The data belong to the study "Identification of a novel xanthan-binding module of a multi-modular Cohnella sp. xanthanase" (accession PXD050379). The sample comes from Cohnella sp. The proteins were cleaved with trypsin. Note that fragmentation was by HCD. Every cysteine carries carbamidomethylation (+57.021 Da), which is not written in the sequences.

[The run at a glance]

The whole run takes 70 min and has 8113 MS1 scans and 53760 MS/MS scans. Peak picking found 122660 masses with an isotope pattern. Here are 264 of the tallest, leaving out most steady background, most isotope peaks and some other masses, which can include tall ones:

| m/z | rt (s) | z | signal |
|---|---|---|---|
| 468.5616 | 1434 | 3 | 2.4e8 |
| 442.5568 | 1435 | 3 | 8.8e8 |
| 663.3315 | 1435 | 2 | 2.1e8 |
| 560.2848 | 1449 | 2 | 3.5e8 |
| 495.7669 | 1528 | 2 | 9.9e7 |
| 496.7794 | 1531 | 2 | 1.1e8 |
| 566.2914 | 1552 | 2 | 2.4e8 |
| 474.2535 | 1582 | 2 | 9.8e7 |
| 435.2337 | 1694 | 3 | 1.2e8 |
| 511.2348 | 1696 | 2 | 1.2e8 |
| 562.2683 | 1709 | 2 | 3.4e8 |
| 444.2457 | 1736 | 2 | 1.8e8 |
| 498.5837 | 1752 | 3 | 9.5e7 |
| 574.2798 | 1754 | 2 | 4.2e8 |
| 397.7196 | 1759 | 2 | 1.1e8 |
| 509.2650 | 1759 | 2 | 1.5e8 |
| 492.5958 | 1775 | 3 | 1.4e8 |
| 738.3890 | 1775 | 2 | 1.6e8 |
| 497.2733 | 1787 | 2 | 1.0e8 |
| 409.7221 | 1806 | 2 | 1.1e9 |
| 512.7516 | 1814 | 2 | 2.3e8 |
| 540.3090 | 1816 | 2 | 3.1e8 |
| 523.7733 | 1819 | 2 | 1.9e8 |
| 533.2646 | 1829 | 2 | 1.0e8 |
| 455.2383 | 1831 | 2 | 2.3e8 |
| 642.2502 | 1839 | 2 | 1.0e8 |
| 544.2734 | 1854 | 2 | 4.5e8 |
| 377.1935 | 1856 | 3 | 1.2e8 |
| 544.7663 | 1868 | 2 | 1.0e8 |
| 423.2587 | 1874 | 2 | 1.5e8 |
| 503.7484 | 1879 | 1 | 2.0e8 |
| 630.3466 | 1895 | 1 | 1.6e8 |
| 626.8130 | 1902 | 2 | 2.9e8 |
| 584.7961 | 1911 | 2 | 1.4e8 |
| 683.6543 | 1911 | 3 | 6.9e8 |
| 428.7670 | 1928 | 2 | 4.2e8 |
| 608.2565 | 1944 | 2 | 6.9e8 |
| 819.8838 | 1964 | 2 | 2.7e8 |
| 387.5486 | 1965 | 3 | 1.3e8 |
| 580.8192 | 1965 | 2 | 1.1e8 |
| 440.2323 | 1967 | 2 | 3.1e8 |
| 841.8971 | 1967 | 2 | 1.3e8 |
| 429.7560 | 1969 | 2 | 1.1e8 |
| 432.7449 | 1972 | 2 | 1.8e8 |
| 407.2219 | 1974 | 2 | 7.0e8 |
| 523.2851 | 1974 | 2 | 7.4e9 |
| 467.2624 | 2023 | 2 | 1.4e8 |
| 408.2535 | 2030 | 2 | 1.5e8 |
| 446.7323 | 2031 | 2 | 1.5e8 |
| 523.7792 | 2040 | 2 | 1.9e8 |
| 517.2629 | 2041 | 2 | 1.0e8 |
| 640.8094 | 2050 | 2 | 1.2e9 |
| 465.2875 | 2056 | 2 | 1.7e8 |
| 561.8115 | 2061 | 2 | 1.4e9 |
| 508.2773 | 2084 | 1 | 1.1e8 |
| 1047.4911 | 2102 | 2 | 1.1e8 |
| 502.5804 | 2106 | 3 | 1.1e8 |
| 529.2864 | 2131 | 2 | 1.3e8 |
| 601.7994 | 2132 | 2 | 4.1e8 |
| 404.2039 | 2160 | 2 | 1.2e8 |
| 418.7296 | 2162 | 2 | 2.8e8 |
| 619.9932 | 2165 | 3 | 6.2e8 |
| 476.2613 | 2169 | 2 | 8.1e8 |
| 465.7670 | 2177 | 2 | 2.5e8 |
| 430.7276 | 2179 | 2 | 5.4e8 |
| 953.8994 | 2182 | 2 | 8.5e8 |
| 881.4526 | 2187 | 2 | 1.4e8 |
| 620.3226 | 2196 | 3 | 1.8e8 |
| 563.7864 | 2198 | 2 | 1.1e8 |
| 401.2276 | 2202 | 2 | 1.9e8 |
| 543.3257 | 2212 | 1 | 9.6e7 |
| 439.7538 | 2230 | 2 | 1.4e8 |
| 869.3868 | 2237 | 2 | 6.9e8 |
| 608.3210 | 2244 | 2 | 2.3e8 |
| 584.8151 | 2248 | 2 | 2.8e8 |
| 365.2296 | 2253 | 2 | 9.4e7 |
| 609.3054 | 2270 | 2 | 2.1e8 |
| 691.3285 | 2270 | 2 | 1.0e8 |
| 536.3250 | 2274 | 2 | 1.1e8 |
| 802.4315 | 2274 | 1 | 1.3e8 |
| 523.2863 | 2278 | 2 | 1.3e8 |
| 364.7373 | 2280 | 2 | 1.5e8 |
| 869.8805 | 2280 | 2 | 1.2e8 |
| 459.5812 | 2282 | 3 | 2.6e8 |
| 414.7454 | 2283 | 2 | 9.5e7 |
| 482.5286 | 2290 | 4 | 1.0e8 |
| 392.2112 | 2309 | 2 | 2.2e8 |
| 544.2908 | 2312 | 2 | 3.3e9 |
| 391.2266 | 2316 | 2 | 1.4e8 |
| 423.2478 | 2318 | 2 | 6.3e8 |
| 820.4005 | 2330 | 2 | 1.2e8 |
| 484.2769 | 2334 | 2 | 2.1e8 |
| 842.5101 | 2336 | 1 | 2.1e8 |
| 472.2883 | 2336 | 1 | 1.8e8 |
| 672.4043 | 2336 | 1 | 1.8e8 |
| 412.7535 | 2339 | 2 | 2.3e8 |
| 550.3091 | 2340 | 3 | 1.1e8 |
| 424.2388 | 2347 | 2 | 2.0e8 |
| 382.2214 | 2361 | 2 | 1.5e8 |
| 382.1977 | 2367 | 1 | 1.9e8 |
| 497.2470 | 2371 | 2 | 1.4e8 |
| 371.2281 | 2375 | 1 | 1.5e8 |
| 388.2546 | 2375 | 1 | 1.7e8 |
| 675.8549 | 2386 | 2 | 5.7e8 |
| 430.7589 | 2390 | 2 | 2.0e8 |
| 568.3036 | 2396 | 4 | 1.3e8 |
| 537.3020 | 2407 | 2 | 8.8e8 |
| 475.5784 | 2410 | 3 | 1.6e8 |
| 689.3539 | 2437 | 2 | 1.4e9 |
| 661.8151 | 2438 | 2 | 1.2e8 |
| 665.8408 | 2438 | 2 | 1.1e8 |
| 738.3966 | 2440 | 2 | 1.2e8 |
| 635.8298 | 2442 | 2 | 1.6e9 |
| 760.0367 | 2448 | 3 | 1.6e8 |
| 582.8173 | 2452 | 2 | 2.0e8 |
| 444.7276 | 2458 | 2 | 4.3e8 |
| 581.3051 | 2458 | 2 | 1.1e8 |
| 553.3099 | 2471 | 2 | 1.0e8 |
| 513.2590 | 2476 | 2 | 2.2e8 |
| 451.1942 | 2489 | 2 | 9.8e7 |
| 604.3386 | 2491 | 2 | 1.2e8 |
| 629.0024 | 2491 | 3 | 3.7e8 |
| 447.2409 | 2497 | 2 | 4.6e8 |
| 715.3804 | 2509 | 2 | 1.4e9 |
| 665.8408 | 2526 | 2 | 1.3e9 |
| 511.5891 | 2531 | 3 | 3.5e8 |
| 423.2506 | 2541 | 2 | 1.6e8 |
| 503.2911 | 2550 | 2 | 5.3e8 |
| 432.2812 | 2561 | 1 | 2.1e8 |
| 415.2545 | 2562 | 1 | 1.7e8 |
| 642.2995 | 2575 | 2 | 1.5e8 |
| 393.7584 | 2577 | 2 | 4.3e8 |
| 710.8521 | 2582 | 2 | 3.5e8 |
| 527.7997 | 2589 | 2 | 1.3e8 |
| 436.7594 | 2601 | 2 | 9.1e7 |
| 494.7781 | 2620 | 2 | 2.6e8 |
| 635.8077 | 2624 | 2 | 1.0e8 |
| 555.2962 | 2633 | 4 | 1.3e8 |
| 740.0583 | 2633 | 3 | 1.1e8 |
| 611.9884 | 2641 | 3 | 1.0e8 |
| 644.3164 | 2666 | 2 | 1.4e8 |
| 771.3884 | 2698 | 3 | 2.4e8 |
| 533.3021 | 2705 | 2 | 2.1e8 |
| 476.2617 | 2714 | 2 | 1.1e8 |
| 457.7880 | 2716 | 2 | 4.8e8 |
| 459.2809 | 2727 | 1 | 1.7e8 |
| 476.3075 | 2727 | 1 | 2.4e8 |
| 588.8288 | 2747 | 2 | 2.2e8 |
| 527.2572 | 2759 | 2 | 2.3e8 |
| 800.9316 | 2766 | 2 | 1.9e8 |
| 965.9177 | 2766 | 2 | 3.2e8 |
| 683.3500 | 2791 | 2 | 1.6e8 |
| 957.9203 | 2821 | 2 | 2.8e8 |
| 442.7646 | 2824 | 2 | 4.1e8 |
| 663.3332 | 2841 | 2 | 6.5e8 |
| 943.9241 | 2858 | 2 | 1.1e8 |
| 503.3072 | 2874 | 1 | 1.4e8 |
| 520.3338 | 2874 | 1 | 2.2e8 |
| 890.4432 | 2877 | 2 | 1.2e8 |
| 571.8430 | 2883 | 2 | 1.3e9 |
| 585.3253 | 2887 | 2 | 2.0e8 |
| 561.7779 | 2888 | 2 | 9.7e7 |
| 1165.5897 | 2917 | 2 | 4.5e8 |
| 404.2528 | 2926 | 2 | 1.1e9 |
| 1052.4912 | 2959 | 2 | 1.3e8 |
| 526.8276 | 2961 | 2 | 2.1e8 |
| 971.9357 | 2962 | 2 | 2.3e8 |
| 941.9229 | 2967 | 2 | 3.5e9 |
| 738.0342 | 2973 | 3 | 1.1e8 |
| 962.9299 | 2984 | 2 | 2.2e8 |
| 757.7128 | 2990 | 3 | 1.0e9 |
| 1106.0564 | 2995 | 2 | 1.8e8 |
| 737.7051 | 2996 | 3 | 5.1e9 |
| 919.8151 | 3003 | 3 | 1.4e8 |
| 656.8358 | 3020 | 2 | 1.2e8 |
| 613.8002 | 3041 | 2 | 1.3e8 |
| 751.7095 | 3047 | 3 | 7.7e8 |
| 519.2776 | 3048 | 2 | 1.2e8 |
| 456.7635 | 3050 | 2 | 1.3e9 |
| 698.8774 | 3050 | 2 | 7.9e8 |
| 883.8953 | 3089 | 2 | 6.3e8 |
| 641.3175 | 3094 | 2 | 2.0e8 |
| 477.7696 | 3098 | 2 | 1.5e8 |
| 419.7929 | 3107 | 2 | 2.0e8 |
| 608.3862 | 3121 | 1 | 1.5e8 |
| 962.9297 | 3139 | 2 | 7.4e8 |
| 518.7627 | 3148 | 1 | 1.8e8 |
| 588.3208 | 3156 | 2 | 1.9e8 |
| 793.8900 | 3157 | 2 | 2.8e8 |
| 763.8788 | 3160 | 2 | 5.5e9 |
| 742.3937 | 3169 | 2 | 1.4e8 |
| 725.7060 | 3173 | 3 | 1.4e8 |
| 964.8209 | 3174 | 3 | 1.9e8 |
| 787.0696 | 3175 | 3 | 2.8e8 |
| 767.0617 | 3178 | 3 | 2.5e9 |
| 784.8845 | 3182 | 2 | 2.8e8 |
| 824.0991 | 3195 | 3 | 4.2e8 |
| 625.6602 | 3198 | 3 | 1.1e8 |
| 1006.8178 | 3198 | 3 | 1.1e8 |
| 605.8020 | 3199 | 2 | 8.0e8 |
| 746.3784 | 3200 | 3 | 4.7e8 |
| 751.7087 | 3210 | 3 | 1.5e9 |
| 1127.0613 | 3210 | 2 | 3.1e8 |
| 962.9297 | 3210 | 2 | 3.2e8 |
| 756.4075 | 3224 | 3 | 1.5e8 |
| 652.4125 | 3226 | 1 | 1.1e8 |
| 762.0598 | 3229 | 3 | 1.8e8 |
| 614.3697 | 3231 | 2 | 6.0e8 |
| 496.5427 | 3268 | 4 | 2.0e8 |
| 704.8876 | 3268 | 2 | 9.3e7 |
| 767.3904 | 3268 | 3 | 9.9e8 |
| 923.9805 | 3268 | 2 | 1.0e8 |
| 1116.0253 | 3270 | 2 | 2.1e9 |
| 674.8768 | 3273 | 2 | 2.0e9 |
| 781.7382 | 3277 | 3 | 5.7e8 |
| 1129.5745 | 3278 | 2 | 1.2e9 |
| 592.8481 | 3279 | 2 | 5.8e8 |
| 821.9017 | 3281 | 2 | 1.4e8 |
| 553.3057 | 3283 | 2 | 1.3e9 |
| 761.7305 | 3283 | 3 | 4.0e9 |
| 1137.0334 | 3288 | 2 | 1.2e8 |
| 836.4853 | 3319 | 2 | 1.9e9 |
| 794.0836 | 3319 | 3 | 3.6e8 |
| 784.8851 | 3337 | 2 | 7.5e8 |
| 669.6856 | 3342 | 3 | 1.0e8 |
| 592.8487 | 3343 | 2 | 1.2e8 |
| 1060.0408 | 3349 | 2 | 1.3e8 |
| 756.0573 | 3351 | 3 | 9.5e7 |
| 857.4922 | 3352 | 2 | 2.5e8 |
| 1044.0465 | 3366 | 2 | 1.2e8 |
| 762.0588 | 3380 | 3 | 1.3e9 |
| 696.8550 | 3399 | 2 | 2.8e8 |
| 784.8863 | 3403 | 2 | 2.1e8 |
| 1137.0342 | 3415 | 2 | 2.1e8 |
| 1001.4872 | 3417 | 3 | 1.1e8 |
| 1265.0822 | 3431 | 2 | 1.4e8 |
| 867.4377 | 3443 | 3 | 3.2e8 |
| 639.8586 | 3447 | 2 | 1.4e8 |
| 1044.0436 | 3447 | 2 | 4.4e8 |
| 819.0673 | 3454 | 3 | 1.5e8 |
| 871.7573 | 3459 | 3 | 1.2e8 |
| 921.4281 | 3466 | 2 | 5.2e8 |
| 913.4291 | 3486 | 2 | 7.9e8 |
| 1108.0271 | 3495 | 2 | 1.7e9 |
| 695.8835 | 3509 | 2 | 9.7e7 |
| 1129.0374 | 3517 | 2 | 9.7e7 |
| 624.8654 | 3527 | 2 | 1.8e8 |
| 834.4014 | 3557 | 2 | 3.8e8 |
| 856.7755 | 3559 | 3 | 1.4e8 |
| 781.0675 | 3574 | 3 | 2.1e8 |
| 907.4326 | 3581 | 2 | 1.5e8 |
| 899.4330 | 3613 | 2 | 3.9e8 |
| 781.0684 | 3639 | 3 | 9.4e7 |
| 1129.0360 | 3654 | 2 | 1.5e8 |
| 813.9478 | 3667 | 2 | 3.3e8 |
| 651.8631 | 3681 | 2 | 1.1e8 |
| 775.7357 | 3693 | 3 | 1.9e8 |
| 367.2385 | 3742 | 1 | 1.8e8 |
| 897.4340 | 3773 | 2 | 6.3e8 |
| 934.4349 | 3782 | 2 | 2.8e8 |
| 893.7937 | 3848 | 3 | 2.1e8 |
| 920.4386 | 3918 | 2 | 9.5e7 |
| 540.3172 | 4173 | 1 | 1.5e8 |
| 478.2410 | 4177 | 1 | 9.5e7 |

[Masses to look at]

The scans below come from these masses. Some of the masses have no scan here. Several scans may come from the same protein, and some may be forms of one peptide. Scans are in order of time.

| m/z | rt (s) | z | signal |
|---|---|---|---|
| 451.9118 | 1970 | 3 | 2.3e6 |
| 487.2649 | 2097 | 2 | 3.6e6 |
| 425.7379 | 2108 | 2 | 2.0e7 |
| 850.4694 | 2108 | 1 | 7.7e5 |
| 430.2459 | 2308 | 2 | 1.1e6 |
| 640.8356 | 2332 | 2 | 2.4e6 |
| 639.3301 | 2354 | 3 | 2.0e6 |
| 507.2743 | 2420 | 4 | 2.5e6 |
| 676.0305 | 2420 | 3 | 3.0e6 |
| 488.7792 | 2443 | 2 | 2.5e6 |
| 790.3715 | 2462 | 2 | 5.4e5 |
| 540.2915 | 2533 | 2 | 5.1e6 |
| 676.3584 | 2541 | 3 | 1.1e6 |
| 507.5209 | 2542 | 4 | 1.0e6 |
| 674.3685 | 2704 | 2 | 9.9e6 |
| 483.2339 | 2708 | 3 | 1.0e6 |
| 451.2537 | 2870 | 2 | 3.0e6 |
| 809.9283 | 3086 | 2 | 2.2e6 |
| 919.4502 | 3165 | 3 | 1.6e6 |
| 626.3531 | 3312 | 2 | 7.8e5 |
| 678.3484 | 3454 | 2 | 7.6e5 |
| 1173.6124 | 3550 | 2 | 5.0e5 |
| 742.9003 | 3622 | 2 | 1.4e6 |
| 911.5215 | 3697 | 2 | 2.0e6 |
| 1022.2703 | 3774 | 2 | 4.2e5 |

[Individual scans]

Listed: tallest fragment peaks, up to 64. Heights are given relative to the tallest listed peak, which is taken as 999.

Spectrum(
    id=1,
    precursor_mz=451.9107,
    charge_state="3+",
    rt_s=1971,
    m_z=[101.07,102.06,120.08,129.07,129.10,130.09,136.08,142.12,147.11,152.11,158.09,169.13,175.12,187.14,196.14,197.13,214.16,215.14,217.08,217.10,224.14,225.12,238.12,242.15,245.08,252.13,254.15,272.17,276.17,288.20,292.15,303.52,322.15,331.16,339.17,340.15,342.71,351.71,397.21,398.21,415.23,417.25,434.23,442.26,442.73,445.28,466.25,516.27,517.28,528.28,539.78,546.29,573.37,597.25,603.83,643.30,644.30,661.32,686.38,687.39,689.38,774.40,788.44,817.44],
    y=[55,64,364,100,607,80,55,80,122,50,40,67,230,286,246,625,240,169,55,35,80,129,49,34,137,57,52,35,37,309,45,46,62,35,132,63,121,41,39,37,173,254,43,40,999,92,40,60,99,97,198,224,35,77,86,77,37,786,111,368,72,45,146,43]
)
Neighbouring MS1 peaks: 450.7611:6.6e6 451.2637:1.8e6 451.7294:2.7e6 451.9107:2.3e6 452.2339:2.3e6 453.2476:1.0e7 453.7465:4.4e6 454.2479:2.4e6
Ion assignments:
147.11 y1 +K
445.28 y4 +GQL
573.37 y5 +K
351.71 y6++ +E
817.44 y7 +D
466.25 y8++ +N
539.78 y9++ +F
603.83 y10++ +K
276.17 b2 +FK
129.10 y1-H2O
130.09 y1-NH3
342.71 y6-H2O++
101.07 Imm-Q
102.06 Imm-E
120.08 Imm-F
Shortlist:
#1 FKFNDEKGQLK (prob. 90%)
Protein: ATP-dependent Clp protease ATP-binding subunit ClpX (clpX, A0ABT6TDD7, Cohnella hashimotonis)

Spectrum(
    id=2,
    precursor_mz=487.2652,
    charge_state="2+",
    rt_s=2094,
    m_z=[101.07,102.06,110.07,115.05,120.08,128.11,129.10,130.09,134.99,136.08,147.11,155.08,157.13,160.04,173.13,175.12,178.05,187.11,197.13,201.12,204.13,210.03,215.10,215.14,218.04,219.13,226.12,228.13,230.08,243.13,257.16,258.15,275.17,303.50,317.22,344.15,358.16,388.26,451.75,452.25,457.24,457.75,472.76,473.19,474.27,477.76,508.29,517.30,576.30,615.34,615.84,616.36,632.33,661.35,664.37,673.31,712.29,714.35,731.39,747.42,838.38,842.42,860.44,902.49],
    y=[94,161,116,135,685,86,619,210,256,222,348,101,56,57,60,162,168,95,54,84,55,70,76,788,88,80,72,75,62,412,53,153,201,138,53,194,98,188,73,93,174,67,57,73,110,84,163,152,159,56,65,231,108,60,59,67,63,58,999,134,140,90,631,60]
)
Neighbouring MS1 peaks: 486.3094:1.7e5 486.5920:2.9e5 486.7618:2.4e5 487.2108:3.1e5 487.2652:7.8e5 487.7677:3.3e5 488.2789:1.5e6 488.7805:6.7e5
Ion assignments:
147.11 y1 +K
275.17 y2 +Q
388.26 y3 +L
517.30 y4 +E
616.36 y5 +V
731.39 y6 +D
860.44 y7 +E
243.13 b2 +IE
358.16 b3 +D
129.10 y1-H2O
130.09 y1-NH3
257.16 y2-H2O
258.15 y2-NH3
215.14 a2
187.11 int(DV-CO)
215.10 int(DV)
473.19 int(EDVE)
101.07 Imm-Q
102.06 Imm-E
Shortlist:
#1 IEDVELQK (prob. 99%)
Protein: ATP-dependent Clp protease ATP-binding subunit ClpX (clpX, A0ABT6TDD7, Cohnella hashimotonis)

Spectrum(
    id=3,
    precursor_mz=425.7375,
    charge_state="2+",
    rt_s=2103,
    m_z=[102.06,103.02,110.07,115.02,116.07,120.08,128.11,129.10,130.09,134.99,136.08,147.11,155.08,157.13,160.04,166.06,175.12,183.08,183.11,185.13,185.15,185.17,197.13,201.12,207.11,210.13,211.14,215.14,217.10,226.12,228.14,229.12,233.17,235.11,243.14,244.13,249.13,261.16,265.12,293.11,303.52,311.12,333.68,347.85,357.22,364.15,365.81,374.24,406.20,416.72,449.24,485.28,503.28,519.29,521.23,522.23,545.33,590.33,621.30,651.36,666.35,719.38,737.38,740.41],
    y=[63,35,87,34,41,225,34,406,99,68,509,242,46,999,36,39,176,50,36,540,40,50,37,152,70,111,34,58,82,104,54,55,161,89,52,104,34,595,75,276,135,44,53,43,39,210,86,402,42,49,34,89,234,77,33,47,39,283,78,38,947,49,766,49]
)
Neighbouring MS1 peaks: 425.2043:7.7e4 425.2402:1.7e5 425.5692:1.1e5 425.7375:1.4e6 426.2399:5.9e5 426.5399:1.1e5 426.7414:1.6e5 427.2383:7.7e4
Ion assignments:
147.11 y1 +K
261.16 y2 +N
374.24 y3 +I
503.28 y4 +E
666.35 y5 +Y
333.68 y5++
737.38 y6 +A
185.13 b2 +LA
129.10 y1-H2O
130.09 y1-NH3
243.14 y2-H2O
244.13 y2-NH3
357.22 y3-NH3
485.28 y4-H2O
719.38 y6-H2O
157.13 a2
207.11 int(AY-CO)
228.14 int(IN)
235.11 int(AY)
265.12 int(YE-CO)
293.11 int(YE)
364.15 int(AYE)
406.20 int(YEI)
102.06 Imm-E
136.08 Imm-Y
Shortlist:
#1 LAYEINK (prob. 99%)
Protein: Small ribosomal subunit protein bS6 (rpsF, A0ABT6TRK2, Cohnella hashimotonis)

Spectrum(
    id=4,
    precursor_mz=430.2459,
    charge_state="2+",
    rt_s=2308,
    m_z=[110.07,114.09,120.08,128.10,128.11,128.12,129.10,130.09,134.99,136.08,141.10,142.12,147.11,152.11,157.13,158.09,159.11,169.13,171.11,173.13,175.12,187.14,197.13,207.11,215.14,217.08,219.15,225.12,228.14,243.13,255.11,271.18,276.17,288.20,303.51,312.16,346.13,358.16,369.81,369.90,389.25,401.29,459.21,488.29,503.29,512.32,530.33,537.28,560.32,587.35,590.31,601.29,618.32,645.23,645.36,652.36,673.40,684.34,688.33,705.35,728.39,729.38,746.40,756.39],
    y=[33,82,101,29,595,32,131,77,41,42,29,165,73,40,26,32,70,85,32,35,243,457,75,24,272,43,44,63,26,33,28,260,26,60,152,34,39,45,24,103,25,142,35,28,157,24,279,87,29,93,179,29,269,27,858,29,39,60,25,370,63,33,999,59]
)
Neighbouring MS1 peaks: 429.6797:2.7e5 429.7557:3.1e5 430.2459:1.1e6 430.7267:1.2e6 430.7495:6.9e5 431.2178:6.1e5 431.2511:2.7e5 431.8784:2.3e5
Ion assignments:
175.12 y1 +R
288.20 y2 +I
401.29 y3 +I
530.33 y4 +E
645.36 y5 +D
746.40 y6 +T
215.14 b2 +IT
459.21 b4 +DE
158.09 y1-NH3
271.18 y2-NH3
512.32 y4-H2O
728.39 y6-H2O
729.38 y6-NH3
197.13 b2-H2O
312.16 b3-H2O
187.14 a2
217.08 int(TD)
225.12 int(EI-H2O)
243.13 int(EI)
346.13 int(TDE)
358.16 int(DEI)
Shortlist:
#1 ITDEIIR (prob. 90%)
Protein: a variant or close relative of Small ribosomal subunit protein bS6 (rpsF, A0ABT6TRK2, Cohnella hashimotonis)

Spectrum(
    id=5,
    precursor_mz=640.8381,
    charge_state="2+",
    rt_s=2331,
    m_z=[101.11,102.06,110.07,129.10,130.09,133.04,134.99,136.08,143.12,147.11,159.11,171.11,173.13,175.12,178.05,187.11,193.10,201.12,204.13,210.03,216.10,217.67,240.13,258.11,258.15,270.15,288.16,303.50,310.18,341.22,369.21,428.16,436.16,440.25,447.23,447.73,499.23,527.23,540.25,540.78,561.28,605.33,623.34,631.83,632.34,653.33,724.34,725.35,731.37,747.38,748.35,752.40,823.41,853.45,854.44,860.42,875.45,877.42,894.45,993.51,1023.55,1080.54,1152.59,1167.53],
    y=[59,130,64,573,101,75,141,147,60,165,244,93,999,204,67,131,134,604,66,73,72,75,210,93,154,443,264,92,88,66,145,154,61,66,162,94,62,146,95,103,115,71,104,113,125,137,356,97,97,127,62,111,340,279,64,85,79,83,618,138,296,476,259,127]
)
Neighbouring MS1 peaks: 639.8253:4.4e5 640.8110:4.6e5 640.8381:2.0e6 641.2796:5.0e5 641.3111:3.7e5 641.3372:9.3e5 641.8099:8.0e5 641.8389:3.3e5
Ion assignments:
147.11 y1 +K
310.18 y2 +Y
447.23 y3 +H
561.28 y4 +N
724.34 y5 +Y
823.41 y6 +V
894.45 y7 +A
447.73 y7++
993.51 y8 +V
1080.54 y9 +S
540.78 y9++
201.12 b2 +SL
288.16 b3 +S
129.10 y1-H2O
130.09 y1-NH3
877.42 y7-NH3
270.15 b3-H2O
369.21 b4-H2O
440.25 b5-H2O
173.13 a2
631.83 parent-H2O++
143.12 int(VA-CO)
159.11 int(SV-CO)
171.11 int(VA)
187.11 int(SV)
240.13 int(SVA-H2O)
258.15 int(SVA)
101.11 Imm-K
110.07 Imm-H
136.08 Imm-Y
Shortlist:
#1 SLSVAVYNHYK (prob. 99%)
Protein: ATP-dependent Clp protease ATP-binding subunit ClpX (clpX, A0ABT6TDD7, Cohnella hashimotonis)

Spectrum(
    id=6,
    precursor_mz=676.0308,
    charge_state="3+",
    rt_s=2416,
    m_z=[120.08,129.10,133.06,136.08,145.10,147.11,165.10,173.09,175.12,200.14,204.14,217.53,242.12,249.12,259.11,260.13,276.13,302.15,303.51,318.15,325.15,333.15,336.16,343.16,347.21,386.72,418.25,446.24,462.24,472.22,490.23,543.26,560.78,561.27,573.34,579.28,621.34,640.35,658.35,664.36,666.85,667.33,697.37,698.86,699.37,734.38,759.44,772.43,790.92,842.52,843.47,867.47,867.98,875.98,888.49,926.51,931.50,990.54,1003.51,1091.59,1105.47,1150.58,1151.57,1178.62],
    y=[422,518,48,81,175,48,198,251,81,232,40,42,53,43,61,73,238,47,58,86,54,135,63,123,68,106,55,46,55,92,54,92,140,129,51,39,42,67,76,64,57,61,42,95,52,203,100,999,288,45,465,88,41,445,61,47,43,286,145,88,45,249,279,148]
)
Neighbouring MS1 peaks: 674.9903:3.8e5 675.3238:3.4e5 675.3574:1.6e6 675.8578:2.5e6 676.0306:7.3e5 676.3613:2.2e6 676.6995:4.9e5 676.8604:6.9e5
Ion assignments:
147.11 y1 +K
204.14 y2 +G
697.37 y6
926.51 y8 +TK
698.86 y13++
734.38 y14++ +A
790.92 y15++ +I
875.98 y17++ +GI
276.13 b2 +FQ
333.15 b3 +G
446.24 b4 +I
129.10 y1-H2O
867.47 y17-NH3++
259.11 b2-NH3
931.50 b18-H2O++
418.25 a4
120.08 Imm-F
Shortlist:
#1 FQGIIANGGELTKHEVQGK (prob. 99%)
Protein: Small ribosomal subunit protein bS6 (rpsF, A0ABT6TRK2, Cohnella hashimotonis)
Looks chimeric with: TASTFAPNATITR (2+), giving b2 173.09, y1 175.12, b3 260.13, y7 772.43, y8 843.47, y9 990.54, y10 1091.59, y11 1178.62

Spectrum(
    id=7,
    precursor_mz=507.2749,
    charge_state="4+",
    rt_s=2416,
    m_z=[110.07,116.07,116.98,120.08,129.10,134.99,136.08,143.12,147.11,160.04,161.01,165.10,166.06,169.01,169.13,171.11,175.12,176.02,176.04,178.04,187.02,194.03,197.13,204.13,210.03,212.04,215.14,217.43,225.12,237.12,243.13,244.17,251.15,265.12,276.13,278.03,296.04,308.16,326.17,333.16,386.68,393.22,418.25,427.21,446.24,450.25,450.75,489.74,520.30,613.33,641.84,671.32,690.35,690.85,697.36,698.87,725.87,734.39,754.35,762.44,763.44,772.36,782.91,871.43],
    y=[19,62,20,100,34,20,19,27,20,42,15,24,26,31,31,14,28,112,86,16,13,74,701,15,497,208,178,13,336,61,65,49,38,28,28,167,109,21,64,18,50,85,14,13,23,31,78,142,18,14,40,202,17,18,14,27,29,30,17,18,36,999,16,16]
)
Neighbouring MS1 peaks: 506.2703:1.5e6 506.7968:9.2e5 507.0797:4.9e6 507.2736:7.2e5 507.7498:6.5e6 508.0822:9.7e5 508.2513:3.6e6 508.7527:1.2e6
The same neutral mass as scan 6, in a different charge state and at about the same time. Recurring here: scan 6's b2, b3, b4, y1, y2, y6, y13++ and y14++.
Ion assignments:
147.11 y1 +K
204.13 y2 +G
697.36 y6
520.30 y9++ +LTK
613.33 y11++ +GE
641.84 y12++ +G
698.87 y13++ +N
734.39 y14++ +A
276.13 b2 +FQ
333.16 b3 +G
446.24 b4 +I
129.10 y1-H2O
690.35 y13-NH3++
725.87 y14-NH3++
418.25 a4
110.07 Imm-H
120.08 Imm-F
690.85 y13-NH3++ iso1
Shortlist:
#1 FQGIIANGGELTKHEVQGK (prob. 90%)
Protein: Small ribosomal subunit protein bS6 (rpsF, A0ABT6TRK2, Cohnella hashimotonis)

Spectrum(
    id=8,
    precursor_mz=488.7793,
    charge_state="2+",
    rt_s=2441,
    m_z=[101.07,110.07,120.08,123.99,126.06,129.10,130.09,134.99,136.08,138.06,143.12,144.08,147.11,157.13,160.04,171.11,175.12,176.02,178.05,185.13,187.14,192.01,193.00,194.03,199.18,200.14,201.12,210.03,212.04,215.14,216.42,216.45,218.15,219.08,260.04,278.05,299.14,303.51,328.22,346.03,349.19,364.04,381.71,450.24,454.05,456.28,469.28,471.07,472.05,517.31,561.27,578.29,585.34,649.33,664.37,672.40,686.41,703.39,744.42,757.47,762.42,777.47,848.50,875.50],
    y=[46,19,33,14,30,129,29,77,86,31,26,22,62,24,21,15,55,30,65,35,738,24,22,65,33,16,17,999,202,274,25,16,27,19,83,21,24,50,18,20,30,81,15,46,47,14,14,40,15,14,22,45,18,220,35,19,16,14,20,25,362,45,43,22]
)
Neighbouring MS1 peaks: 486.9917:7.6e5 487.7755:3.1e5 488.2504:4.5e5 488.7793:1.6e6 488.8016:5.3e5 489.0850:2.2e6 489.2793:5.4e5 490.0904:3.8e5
Ion assignments:
147.11 y1 +K
218.15 y2 +A
349.19 y3 +M
450.24 y4 +T
578.29 y5 +Q
649.33 y6 +A
762.42 y7 +L
381.71 y7++
875.50 y8 +L
215.14 b2 +TL
328.22 b3 +L
129.10 y1-H2O
130.09 y1-NH3
200.14 y2-H2O
201.12 y2-NH3
561.27 y5-NH3
187.14 a2
157.13 int(LA-CO)
185.13 int(LA)
101.07 Imm-Q
Shortlist:
#1 TLLAQTMAK (prob. 99%)
Protein: ATP-dependent Clp protease ATP-binding subunit ClpX (clpX, A0ABT6TDD7, Cohnella hashimotonis)

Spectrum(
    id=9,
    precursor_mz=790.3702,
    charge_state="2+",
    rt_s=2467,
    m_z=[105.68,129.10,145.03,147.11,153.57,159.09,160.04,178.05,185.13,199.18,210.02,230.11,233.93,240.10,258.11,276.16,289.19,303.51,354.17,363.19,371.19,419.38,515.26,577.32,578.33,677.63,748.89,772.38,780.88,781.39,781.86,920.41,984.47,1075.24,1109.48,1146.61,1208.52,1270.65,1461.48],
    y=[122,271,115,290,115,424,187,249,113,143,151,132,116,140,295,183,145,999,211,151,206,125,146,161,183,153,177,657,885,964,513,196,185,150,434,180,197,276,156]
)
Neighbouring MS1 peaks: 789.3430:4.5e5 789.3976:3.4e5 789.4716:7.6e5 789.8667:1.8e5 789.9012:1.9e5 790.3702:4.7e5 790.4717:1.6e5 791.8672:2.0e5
Ion assignments:
147.11 y1 +K
276.16 y2 +E
1109.48 y9
1208.52 y10 +V
258.11 b2 +QE
371.19 b3 +I
129.10 y1-H2O
240.10 b2-H2O
354.17 b3-NH3
230.11 a2
Shortlist:
#1 QEIVDAQQDFEEK picked at isotope +1 (prob. 85%)
#2 other (prob. 15%)
Protein: GTP pyrophosphokinase family protein (KB449_08210, A0ABT6TEG1, Cohnella hashimotonis)

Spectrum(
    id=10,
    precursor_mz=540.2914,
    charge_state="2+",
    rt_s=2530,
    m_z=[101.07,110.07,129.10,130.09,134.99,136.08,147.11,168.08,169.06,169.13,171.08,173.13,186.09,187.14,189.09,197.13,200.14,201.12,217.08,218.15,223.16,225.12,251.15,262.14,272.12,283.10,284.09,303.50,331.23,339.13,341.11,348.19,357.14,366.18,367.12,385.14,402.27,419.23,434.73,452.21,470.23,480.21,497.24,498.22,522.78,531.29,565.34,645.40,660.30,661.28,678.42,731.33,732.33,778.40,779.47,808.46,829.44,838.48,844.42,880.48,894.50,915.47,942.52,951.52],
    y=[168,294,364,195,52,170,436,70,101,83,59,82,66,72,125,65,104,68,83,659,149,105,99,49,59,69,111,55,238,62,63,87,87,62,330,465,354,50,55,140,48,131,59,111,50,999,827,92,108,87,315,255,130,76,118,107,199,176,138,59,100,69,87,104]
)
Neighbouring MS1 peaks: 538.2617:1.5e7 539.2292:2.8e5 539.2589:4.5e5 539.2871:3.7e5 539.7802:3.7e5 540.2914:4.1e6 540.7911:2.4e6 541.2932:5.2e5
Ion assignments:
147.11 y1 +K
218.15 y2 +A
331.23 y3 +I
402.27 y4 +A
565.34 y5 +Y
678.42 y6 +L
779.47 y7 +T
894.50 y8 +D
951.52 y9 +G
186.09 b2 +QG
129.10 y1-H2O
130.09 y1-NH3
200.14 y2-H2O
201.12 y2-NH3
168.08 b2-H2O
169.06 b2-NH3
283.10 b3-H2O
284.09 b3-NH3
385.14 b4-NH3
497.24 b5-H2O
498.22 b5-NH3
660.30 b6-H2O
661.28 b6-NH3
731.33 b7-H2O
732.33 b7-NH3
844.42 b8-H2O
915.47 b9-H2O
101.07 a1
531.29 parent-H2O++
189.09 int(DT-CO)
217.08 int(DT)
348.19 int(LYA)
419.23 int(YAIA)
136.08 Imm-Y
Shortlist:
#1 QGDTLYAIAK (prob. 99%)
Protein: LysM peptidoglycan-binding domain-containing protein (KB449_26430, A0ABT6TRE3, Cohnella hashimotonis)

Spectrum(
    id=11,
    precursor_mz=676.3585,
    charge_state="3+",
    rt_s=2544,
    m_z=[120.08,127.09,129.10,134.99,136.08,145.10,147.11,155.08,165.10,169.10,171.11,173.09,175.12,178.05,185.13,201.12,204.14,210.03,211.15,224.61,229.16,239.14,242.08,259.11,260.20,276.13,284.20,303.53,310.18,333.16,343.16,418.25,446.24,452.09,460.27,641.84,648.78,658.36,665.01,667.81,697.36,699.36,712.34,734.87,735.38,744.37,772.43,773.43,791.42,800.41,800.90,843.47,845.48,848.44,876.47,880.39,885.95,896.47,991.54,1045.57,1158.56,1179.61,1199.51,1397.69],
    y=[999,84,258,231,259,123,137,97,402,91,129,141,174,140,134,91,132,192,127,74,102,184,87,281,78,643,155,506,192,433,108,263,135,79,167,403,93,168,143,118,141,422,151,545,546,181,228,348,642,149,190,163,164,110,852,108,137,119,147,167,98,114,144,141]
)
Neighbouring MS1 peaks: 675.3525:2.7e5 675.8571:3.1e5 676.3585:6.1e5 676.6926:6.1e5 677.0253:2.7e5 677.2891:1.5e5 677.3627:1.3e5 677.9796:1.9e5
Relative to scan 6, the neutral mass is about 0.98 Da heavier. Shared peaks include scan 6's b2, b3, b4, y1, y2 and y6. Moved by the same mass, divided by the ion's charge: that scan's y13++ to 699.36, y14++ to 734.87, y15++ to 791.42, y17++ to 876.47.
Ion assignments:
147.11 y1 +K
204.14 y2 +G
697.36 y6
641.84 y12++
1397.69 y13 +N[Deamidated]
699.36 y13++
734.87 y14++ +A
791.42 y15++ +I
876.47 y17++ +GI
276.13 b2 +FQ
333.16 b3 +G
446.24 b4 +I
848.44 b16++
129.10 y1-H2O
259.11 b2-NH3
418.25 a4
171.11 int(GI)
185.13 int(IA)
284.20 int(GII)
120.08 Imm-F
735.38 y14++ iso1
Shortlist:
#1 FQGIIAN[Deamidated]GGELTKHEVQGK (prob. 99%)
Protein: Small ribosomal subunit protein bS6 (rpsF, A0ABT6TRK2, Cohnella hashimotonis)

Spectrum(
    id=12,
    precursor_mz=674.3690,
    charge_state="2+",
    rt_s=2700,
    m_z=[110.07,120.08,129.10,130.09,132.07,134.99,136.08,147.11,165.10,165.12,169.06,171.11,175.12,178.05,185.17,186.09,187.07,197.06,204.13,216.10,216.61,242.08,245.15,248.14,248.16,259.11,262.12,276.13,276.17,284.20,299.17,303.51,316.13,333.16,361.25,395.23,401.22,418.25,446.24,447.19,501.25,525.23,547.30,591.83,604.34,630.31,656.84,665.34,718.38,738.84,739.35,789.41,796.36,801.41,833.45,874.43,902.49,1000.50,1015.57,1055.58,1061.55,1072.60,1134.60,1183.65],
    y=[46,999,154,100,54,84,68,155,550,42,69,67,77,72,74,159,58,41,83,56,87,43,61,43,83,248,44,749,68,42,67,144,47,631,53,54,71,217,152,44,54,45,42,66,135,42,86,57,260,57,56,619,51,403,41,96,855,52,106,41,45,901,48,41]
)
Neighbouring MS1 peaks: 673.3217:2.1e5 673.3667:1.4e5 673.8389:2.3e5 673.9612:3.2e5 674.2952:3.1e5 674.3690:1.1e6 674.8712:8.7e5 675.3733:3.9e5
Compared with scan 7, the neutral mass is about 678.35 Da lighter. Recurring here: that scan's b2, b3, b4 and y1.
Ion assignments:
147.11 y1 +K
248.16 y2 +T
361.25 y3 +L
547.30 y5 +GE
604.34 y6 +G
718.38 y7 +N
789.41 y8 +A
902.49 y9 +I
1015.57 y10 +I
1072.60 y11 +G
276.13 b2 +FQ
333.16 b3 +G
446.24 b4 +I
129.10 y1-H2O
130.09 y1-NH3
1055.58 y11-NH3
1183.65 y12-NH3
591.83 y12-H2O++
259.11 b2-NH3
316.13 b3-NH3
248.14 a2
418.25 a4
169.06 int(GE-H2O)
171.11 int(GI)
186.09 int(QG)
187.07 int(GE)
284.20 int(GII)
299.17 int(QGI)
120.08 Imm-F
Shortlist:
#1 FQGIIANGGELTK (prob. 99%)
Protein: Small ribosomal subunit protein bS6 (rpsF, A0ABT6TRK2, Cohnella hashimotonis)

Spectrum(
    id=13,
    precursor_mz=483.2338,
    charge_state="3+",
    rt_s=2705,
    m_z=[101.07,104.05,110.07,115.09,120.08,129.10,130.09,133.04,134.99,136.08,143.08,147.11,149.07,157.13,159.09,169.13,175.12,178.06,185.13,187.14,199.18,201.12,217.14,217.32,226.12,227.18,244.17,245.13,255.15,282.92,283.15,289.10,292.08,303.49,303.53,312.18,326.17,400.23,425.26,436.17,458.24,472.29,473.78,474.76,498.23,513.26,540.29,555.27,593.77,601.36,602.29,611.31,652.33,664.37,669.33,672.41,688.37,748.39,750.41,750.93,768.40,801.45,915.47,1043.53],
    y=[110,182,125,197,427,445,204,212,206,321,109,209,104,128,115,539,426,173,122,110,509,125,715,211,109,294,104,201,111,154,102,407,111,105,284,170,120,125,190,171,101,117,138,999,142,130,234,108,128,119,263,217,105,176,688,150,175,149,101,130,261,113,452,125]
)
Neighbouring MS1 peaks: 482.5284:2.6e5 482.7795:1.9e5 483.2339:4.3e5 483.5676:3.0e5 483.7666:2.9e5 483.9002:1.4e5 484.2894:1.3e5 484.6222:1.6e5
Ion assignments:
175.12 y1 +R
312.18 y2 +H
425.26 y3 +I
540.29 y4 +D
669.33 y5 +E
768.40 y6 +V
915.47 y7 +F
458.24 y7++
1043.53 y8 +Q
245.13 b2 +IM
326.17 y5-H2O++
513.26 y8-H2O++
593.77 y9-NH3++
217.14 a2
436.17 int(CQF)
101.07 Imm-Q
104.05 Imm-M
110.07 Imm-H
120.08 Imm-F
133.04 Imm-C(cam)
Shortlist:
#1 IMCQFVEDIHR (prob. 99%)
Protein: GTP pyrophosphokinase family protein (KB449_08210, A0ABT6TEG1, Cohnella hashimotonis)

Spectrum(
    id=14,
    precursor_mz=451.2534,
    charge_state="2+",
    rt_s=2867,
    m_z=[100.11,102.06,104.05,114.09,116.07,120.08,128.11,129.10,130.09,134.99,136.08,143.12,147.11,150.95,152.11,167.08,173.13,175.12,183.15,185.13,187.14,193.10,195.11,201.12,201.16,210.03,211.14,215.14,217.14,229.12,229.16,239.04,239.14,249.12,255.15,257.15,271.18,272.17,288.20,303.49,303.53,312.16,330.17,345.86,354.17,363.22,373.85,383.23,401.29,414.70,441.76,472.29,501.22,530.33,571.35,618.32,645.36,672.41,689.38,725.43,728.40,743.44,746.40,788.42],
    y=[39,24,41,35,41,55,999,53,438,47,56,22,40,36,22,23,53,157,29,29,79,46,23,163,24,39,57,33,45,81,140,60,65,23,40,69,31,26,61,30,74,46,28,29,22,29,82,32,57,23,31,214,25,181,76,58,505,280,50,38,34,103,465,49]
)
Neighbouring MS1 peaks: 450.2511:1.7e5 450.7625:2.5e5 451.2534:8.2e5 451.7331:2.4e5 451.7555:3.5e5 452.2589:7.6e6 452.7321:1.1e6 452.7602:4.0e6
Compared with scan 4, the neutral mass is about 42.01 Da heavier. Recurring here: scan 4's y1, y2, y3, y4, y5 and y6. Shifted by that mass: that scan's b2 to 257.15, b4 to 501.22.
Ion assignments:
175.12 y1 +R
288.20 y2 +I
401.29 y3 +I
530.33 y4 +E
645.36 y5 +D
746.40 y6 +T
257.15 b2 +[Acetyl]-IT
501.22 b4 +DE
271.18 y2-NH3
728.40 y6-H2O
239.14 b2-H2O
354.17 b3-H2O
128.11 a1
229.16 a2
102.06 Imm-E
Shortlist:
#1 [Acetyl]-ITDEIIR (prob. 85%)
#2 other (prob. 15%)
Protein: a variant or close relative of Small ribosomal subunit protein bS6 (rpsF, A0ABT6TRK2, Cohnella hashimotonis)

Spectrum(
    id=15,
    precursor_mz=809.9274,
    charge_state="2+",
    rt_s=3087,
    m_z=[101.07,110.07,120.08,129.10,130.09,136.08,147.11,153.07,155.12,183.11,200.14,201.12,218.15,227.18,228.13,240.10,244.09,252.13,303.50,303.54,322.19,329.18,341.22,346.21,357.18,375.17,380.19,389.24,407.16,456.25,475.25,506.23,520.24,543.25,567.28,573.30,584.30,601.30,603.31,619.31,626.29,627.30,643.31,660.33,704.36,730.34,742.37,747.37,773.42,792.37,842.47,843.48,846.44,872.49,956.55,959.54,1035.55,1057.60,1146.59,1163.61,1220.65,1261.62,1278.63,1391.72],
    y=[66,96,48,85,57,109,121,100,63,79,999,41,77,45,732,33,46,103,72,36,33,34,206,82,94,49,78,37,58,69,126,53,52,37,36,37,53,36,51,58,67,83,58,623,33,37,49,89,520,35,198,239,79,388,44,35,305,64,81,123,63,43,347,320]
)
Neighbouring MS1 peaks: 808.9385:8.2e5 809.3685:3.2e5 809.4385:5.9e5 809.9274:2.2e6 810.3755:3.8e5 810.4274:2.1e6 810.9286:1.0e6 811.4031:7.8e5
Ion assignments:
147.11 y1 +K
218.15 y2 +A
346.21 y3 +Q
475.25 y4 +E
603.31 y5 +Q
660.33 y6 +G
773.42 y7 +I
872.49 y8 +V
1035.55 y9 +Y
1163.61 y10 +Q
1278.63 y11 +D
1391.72 y12 +L
228.13 b2 +NI
341.22 b3 +L
456.25 b4 +D
584.30 b5 +Q
747.37 b6 +Y
846.44 b7 +V
129.10 y1-H2O
130.09 y1-NH3
201.12 y2-NH3
329.18 y3-NH3
643.31 y6-NH3
1146.59 y10-NH3
573.30 y10-H2O++
1261.62 y11-NH3
567.28 b5-NH3
730.34 b6-NH3
200.14 a2
227.18 int(IL)
244.09 int(DQ)
357.18 int(LDQ)
407.16 int(DQY)
506.23 int(DQYV)
520.24 int(LDQY)
101.07 Imm-Q
136.08 Imm-Y
Shortlist:
#1 NILDQYVIGQEQAK (prob. 99%)
Protein: ATP-dependent Clp protease ATP-binding subunit ClpX (clpX, A0ABT6TDD7, Cohnella hashimotonis)

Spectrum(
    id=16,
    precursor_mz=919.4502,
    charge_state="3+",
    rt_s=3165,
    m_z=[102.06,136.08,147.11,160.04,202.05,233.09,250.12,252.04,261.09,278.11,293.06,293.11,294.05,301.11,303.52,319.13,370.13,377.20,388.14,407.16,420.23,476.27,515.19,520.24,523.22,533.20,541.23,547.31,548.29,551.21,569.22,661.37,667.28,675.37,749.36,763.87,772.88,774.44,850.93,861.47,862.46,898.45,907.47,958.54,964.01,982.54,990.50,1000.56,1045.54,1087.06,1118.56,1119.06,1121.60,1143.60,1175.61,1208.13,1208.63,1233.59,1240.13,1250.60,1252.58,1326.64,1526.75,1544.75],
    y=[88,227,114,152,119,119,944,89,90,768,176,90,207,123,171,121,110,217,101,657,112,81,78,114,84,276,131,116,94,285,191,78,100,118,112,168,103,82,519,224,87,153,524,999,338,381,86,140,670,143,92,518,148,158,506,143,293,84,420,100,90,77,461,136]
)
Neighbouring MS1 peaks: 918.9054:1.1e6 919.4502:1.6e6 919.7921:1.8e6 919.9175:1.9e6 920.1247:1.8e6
Ion assignments:
147.11 y1 +K
377.20 y3 +TE
476.27 y4 +V
547.31 y5 +A
675.37 y6 +Q
774.44 y7 +V
861.47 y8 +S
990.50 y9 +E
1118.56 y10 +Q
1233.59 y11 +D
1544.75 y14 +PDV
772.88 y14++
850.93 y15++ +R
907.47 y16++ +I
964.01 y17++ +I
1045.54 y18++ +Y
1119.06 y19++ +M[Oxidation]
1175.61 y20++ +L
1240.13 y21++ +E
278.11 b2 +NY
407.16 b3 +E
520.24 b4 +L
667.28 b5 +M[Oxidation]
1526.75 y14-H2O
763.87 y14-H2O++
1087.06 y19-CH4SO++
1143.60 y20-CH4SO++
1208.13 y21-CH4SO++
261.09 b2-NH3
250.12 a2
293.11 int(YE)
102.06 Imm-E
136.08 Imm-Y
1208.63 y21-CH4SO++ iso1
Shortlist:
#1 NYELM[Oxidation]YIIRPDVDQESVQAVTEK (prob. 90%)
Protein: Small ribosomal subunit protein bS6 (rpsF, A0ABT6TRK2, Cohnella hashimotonis)

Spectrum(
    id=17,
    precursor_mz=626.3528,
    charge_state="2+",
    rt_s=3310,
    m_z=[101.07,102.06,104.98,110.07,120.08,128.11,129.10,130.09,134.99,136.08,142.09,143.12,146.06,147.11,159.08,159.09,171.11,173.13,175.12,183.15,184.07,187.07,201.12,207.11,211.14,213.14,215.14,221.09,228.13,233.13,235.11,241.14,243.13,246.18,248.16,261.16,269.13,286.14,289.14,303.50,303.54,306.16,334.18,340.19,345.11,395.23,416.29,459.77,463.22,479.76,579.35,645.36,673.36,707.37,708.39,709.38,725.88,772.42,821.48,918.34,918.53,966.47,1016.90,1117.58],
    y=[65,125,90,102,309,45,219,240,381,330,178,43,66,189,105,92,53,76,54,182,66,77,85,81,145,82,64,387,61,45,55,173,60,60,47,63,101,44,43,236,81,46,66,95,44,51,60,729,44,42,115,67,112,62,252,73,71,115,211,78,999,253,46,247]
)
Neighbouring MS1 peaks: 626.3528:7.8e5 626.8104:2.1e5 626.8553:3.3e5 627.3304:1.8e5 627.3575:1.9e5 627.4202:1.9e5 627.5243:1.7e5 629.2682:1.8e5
Ion assignments:
147.11 y1 +K
246.18 y2 +V
416.29 y4 +GL
579.35 y5 +Y
708.39 y6 +E
821.48 y7 +L
918.53 y8 +P
459.77 y8++
221.09 b2 +YG
334.18 b3 +I
673.36 b6 +PLE
129.10 y1-H2O
130.09 y1-NH3
645.36 a6
143.12 int(GI-CO)
171.11 int(GI)
183.15 int(IP-CO)
211.14 int(IP)
215.14 int(LE-CO)
243.13 int(LE)
340.19 int(PLE)
463.22 int(LEYG)
102.06 Imm-E
136.08 Imm-Y
Shortlist:
#1 YGIPLEYGLVK (prob. 99%)
Protein: ABC transporter substrate-binding protein (KB449_32955, A0ABT6TSF5, Cohnella hashimotonis)

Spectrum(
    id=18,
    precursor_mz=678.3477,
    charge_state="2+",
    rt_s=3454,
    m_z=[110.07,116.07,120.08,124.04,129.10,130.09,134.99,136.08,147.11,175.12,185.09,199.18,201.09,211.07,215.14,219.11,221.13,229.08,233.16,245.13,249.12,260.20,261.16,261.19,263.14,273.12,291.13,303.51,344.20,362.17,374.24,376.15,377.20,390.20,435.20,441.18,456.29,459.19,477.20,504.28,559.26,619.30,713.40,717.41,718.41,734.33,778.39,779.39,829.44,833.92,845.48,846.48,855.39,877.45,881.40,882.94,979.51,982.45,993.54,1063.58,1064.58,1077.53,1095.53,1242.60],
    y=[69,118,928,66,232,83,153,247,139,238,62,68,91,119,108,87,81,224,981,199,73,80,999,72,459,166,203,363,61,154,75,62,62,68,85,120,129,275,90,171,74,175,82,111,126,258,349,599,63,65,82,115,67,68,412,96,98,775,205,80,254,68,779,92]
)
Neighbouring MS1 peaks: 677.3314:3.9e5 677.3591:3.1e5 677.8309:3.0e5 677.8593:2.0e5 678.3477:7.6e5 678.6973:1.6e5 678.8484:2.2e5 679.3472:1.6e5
Ion assignments:
175.12 y1 +R
504.28 y4 +LSE
619.30 y5 +D
734.33 y6 +D
881.40 y7 +F
982.45 y8 +T
1095.53 y9 +L
1242.60 y10 +F
261.16 b2 +IF
374.24 b3 +L
1077.53 y9-H2O
233.16 a2
215.14 int(LT)
221.13 int(TF-CO)
249.12 int(TF)
120.08 Imm-F
Shortlist:
#1 IFLTFDDLSER (prob. 99%)
Protein: Genetic competence negative regulator (KB449_10785, A0ABT6TF36, Cohnella hashimotonis)

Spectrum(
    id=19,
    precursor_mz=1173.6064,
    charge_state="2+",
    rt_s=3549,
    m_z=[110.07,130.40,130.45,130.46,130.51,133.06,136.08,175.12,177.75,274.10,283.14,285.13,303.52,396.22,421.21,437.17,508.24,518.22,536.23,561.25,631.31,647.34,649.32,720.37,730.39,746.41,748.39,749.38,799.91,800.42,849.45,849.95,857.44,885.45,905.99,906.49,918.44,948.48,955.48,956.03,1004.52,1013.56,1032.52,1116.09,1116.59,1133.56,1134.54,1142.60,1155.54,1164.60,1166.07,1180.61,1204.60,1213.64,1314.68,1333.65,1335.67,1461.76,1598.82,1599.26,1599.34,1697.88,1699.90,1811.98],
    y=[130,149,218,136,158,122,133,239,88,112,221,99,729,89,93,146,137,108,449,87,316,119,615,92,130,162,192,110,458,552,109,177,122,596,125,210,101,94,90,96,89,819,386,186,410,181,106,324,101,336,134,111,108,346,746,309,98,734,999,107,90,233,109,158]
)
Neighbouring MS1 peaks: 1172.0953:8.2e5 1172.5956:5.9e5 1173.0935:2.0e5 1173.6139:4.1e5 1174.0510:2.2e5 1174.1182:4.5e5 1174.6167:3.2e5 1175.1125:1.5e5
Ion assignments:
175.12 y1 +R
647.34 y5
746.41 y6 +V
1013.56 y9 +PAV
1142.60 y10 +E
1213.64 y11 +A
1314.68 y12 +T
1461.76 y13 +F
1598.82 y14 +H
799.91 y14++
1697.88 y15 +V
849.45 y15++
905.99 y16++ +L
1116.09 y20++
274.10 b3 +DGT
437.17 b4 +Y
536.23 b5 +V
649.32 b6 +L
748.39 b7 +V
885.45 b8 +H
1032.52 b9 +F
1133.56 b10 +T
1204.60 b11 +A
1333.65 b12 +E
518.22 b5-H2O
631.31 b6-H2O
730.39 b7-H2O
508.24 a5
1004.52 a9
1164.60 parent-H2O++
285.13 int(HF)
421.21 int(GTYV)
110.07 Imm-H
136.08 Imm-Y
800.42 y14++ iso1
849.95 y15++ iso1
906.49 y16++ iso1
1116.59 y20++ iso1
Shortlist:
#1 DGTYVLVHFTAEPAVVTELER (prob. 99%)
Protein: Small ribosomal subunit protein bS6 (rpsF, A0ABT6TRK2, Cohnella hashimotonis)

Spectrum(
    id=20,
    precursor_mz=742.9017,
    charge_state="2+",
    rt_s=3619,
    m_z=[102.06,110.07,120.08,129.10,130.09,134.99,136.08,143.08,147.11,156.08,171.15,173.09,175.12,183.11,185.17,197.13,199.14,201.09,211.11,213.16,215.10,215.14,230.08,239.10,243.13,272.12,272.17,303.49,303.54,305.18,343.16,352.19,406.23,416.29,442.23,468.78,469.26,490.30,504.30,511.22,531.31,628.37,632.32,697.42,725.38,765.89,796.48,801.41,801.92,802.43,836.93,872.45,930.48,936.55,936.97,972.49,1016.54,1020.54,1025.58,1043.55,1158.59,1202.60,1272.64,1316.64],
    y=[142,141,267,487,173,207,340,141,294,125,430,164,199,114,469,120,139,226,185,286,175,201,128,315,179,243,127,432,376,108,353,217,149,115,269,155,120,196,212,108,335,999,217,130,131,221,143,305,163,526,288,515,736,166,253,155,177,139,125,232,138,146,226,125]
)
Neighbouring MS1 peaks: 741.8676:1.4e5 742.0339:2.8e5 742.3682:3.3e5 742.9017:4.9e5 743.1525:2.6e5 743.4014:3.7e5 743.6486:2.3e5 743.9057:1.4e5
Ion assignments:
175.12 y1 +R
469.26 y3 +FF
632.32 y4 +Y
802.43 y6 +GL
930.48 y7 +Q
1043.55 y8 +I
1158.59 y9 +D
1272.64 y10 +N
213.16 b2 +VL
442.23 b4 +ND
1016.54 b9
185.17 a2
343.16 int(LND)
120.08 Imm-F
136.08 Imm-Y
Shortlist:
#1 VLNDIQGLYFFR (prob. 99%)
Protein: GTP pyrophosphokinase family protein (KB449_08210, A0ABT6TEG1, Cohnella hashimotonis)

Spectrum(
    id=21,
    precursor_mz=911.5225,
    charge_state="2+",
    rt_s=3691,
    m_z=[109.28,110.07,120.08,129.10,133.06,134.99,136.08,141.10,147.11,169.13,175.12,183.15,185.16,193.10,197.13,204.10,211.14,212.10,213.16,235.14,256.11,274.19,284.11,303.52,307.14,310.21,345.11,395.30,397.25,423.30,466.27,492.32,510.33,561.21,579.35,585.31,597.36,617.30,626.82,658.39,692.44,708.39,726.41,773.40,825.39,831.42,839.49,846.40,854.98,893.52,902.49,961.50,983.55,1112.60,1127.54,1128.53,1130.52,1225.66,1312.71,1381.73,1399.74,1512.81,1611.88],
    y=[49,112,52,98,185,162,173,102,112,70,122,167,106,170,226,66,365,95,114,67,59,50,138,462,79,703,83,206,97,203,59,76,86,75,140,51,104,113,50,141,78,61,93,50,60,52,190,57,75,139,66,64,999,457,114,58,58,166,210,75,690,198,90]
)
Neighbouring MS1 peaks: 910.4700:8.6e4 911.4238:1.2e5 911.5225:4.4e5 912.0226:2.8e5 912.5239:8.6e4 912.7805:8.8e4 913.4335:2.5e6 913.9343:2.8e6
Ion assignments:
175.12 y1 +R
274.19 y2 +V
658.39 y6
983.55 y9 +PLD
1112.60 y10 +E
1312.71 y12 +SL
1399.74 y13 +S
854.98 y16++ +PVI
211.14 b2 +LP
310.21 b3 +V
423.30 b4 +I
510.33 b5 +S
597.36 b6 +S
839.49 b8 +LE
1381.73 y13-H2O
492.32 b5-H2O
579.35 b6-H2O
692.44 b7-H2O
183.15 a2
395.30 a4
169.13 int(PV-CO)
185.16 int(VI-CO)
197.13 int(PV)
213.16 int(VI)
397.25 int(PVIS)
Shortlist:
#1 LPVISSLEPLDEAALVR (prob. 99%)
Protein: ATP-dependent Clp protease ATP-binding subunit ClpX (clpX, A0ABT6TDD7, Cohnella hashimotonis)

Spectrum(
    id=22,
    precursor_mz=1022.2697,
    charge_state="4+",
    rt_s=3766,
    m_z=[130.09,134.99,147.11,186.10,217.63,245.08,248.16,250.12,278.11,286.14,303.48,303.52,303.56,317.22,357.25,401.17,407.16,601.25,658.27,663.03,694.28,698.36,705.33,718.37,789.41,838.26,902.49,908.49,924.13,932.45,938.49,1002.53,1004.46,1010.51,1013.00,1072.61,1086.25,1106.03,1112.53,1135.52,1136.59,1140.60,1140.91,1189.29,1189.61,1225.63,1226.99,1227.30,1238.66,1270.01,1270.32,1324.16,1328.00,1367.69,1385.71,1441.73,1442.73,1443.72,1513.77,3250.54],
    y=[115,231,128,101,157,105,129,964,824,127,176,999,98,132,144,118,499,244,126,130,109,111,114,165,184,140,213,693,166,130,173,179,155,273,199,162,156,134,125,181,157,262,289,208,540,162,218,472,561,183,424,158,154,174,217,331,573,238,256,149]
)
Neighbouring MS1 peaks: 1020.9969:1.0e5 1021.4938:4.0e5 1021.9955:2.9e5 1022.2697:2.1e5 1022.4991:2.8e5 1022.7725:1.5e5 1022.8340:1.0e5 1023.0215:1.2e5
Ion assignments:
147.11 y1 +K
248.16 y2 +T
718.37 y7
789.41 y8 +A
902.49 y9 +I
1072.61 y11 +GI
938.49 y18++
1002.53 y19++ +Q
1010.51 y28+++
1189.29 y32+++
1226.99 y33+++ +L
1270.01 y34+++ +E
278.11 b2 +NY
407.16 b3 +E
130.09 y1-NH3
250.12 a2
Shortlist:
#1 NYELM[Oxidation]YIIRPDVDQESVQAVTEKFQGIIANGGELTK picked at isotope +1 (prob. 55%)
#2 NYELM[Oxidation]YIIRPDVDQ[Deamidated]ESVQAVTEKFQGIIANGGELTK (prob. 20%)
#3 NYELM[Oxidation]YIIRPDVDQESVQ[Deamidated]AVTEKFQGIIANGGELTK (prob. 5%)
#4 other (prob. 20%)
Protein: Small ribosomal subunit protein bS6 (rpsF, A0ABT6TRK2, Cohnella hashimotonis), if the peptide is right

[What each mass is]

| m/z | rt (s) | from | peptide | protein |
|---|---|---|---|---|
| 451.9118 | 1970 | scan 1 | FKFNDEKGQLK | clpX |
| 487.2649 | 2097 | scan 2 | IEDVELQK | clpX |
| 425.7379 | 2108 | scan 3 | LAYEINK | rpsF |
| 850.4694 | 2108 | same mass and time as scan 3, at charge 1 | LAYEINK | rpsF |
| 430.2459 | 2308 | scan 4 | ITDEIIR | a variant or close relative of rpsF |
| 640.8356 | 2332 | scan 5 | SLSVAVYNHYK | clpX |
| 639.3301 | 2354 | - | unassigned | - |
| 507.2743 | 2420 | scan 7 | FQGIIANGGELTKHEVQGK | rpsF |
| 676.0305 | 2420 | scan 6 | FQGIIANGGELTKHEVQGK | rpsF |
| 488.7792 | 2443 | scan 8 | TLLAQTMAK | clpX |
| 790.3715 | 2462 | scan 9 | QEIVDAQQDFEEK picked at isotope +1 | GTP pyrophosphokinase family protein (A0ABT6TEG1) |
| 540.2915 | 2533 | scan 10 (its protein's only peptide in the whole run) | QGDTLYAIAK | LysM peptidoglycan-binding domain-containing protein (A0ABT6TRE3) (rests on one peptide) |
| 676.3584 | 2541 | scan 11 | FQGIIAN[Deamidated]GGELTKHEVQGK | rpsF |
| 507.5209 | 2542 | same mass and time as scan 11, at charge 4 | FQGIIAN[Deamidated]GGELTKHEVQGK | rpsF |
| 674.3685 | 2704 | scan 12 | FQGIIANGGELTK | rpsF |
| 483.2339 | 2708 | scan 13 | IMCQFVEDIHR | GTP pyrophosphokinase family protein (A0ABT6TEG1) |
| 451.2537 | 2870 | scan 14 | [Acetyl]-ITDEIIR | a variant or close relative of rpsF |
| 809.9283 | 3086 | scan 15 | NILDQYVIGQEQAK | clpX |
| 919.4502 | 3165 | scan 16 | NYELM[Oxidation]YIIRPDVDQESVQAVTEK | rpsF |
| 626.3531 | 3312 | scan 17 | YGIPLEYGLVK | ABC transporter substrate-binding protein (A0ABT6TSF5) |
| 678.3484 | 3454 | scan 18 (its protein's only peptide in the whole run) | IFLTFDDLSER | Genetic competence negative regulator (A0ABT6TF36) (rests on one peptide) |
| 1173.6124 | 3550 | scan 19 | DGTYVLVHFTAEPAVVTELER | rpsF |
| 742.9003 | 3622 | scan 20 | VLNDIQGLYFFR | GTP pyrophosphokinase family protein (A0ABT6TEG1) |
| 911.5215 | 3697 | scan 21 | LPVISSLEPLDEAALVR | clpX |
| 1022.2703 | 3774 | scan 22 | NYELM[Oxidation]YIIRPDVDQESVQAVTEKFQGIIANGGELTK picked at isotope +1 (uncertain) | rpsF, if the peptide is right |

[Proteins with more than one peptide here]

- Scans 1, 2, 5, 8, 15 and 21: 6 peptides of ATP-dependent Clp protease ATP-binding subunit ClpX (clpX, A0ABT6TDD7, Cohnella hashimotonis). These scans cover residues 2-12, 69-82, 84-94, 102-109, 123-131 and 303-319 of its 418 residues.
- Scans 3, 4, 6, 7, 11, 12, 14, 16 and 19: 6 peptides of Small ribosomal subunit protein bS6 (rpsF, A0ABT6TRK2, Cohnella hashimotonis) or of its close relatives. Scan 22 may belong here too.
- Scans 9, 13 and 20: 3 peptides of GTP pyrophosphokinase family protein (KB449_08210, A0ABT6TEG1, Cohnella hashimotonis). These scans cover residues 79-89, 193-205 and 212-223 of its 267 residues.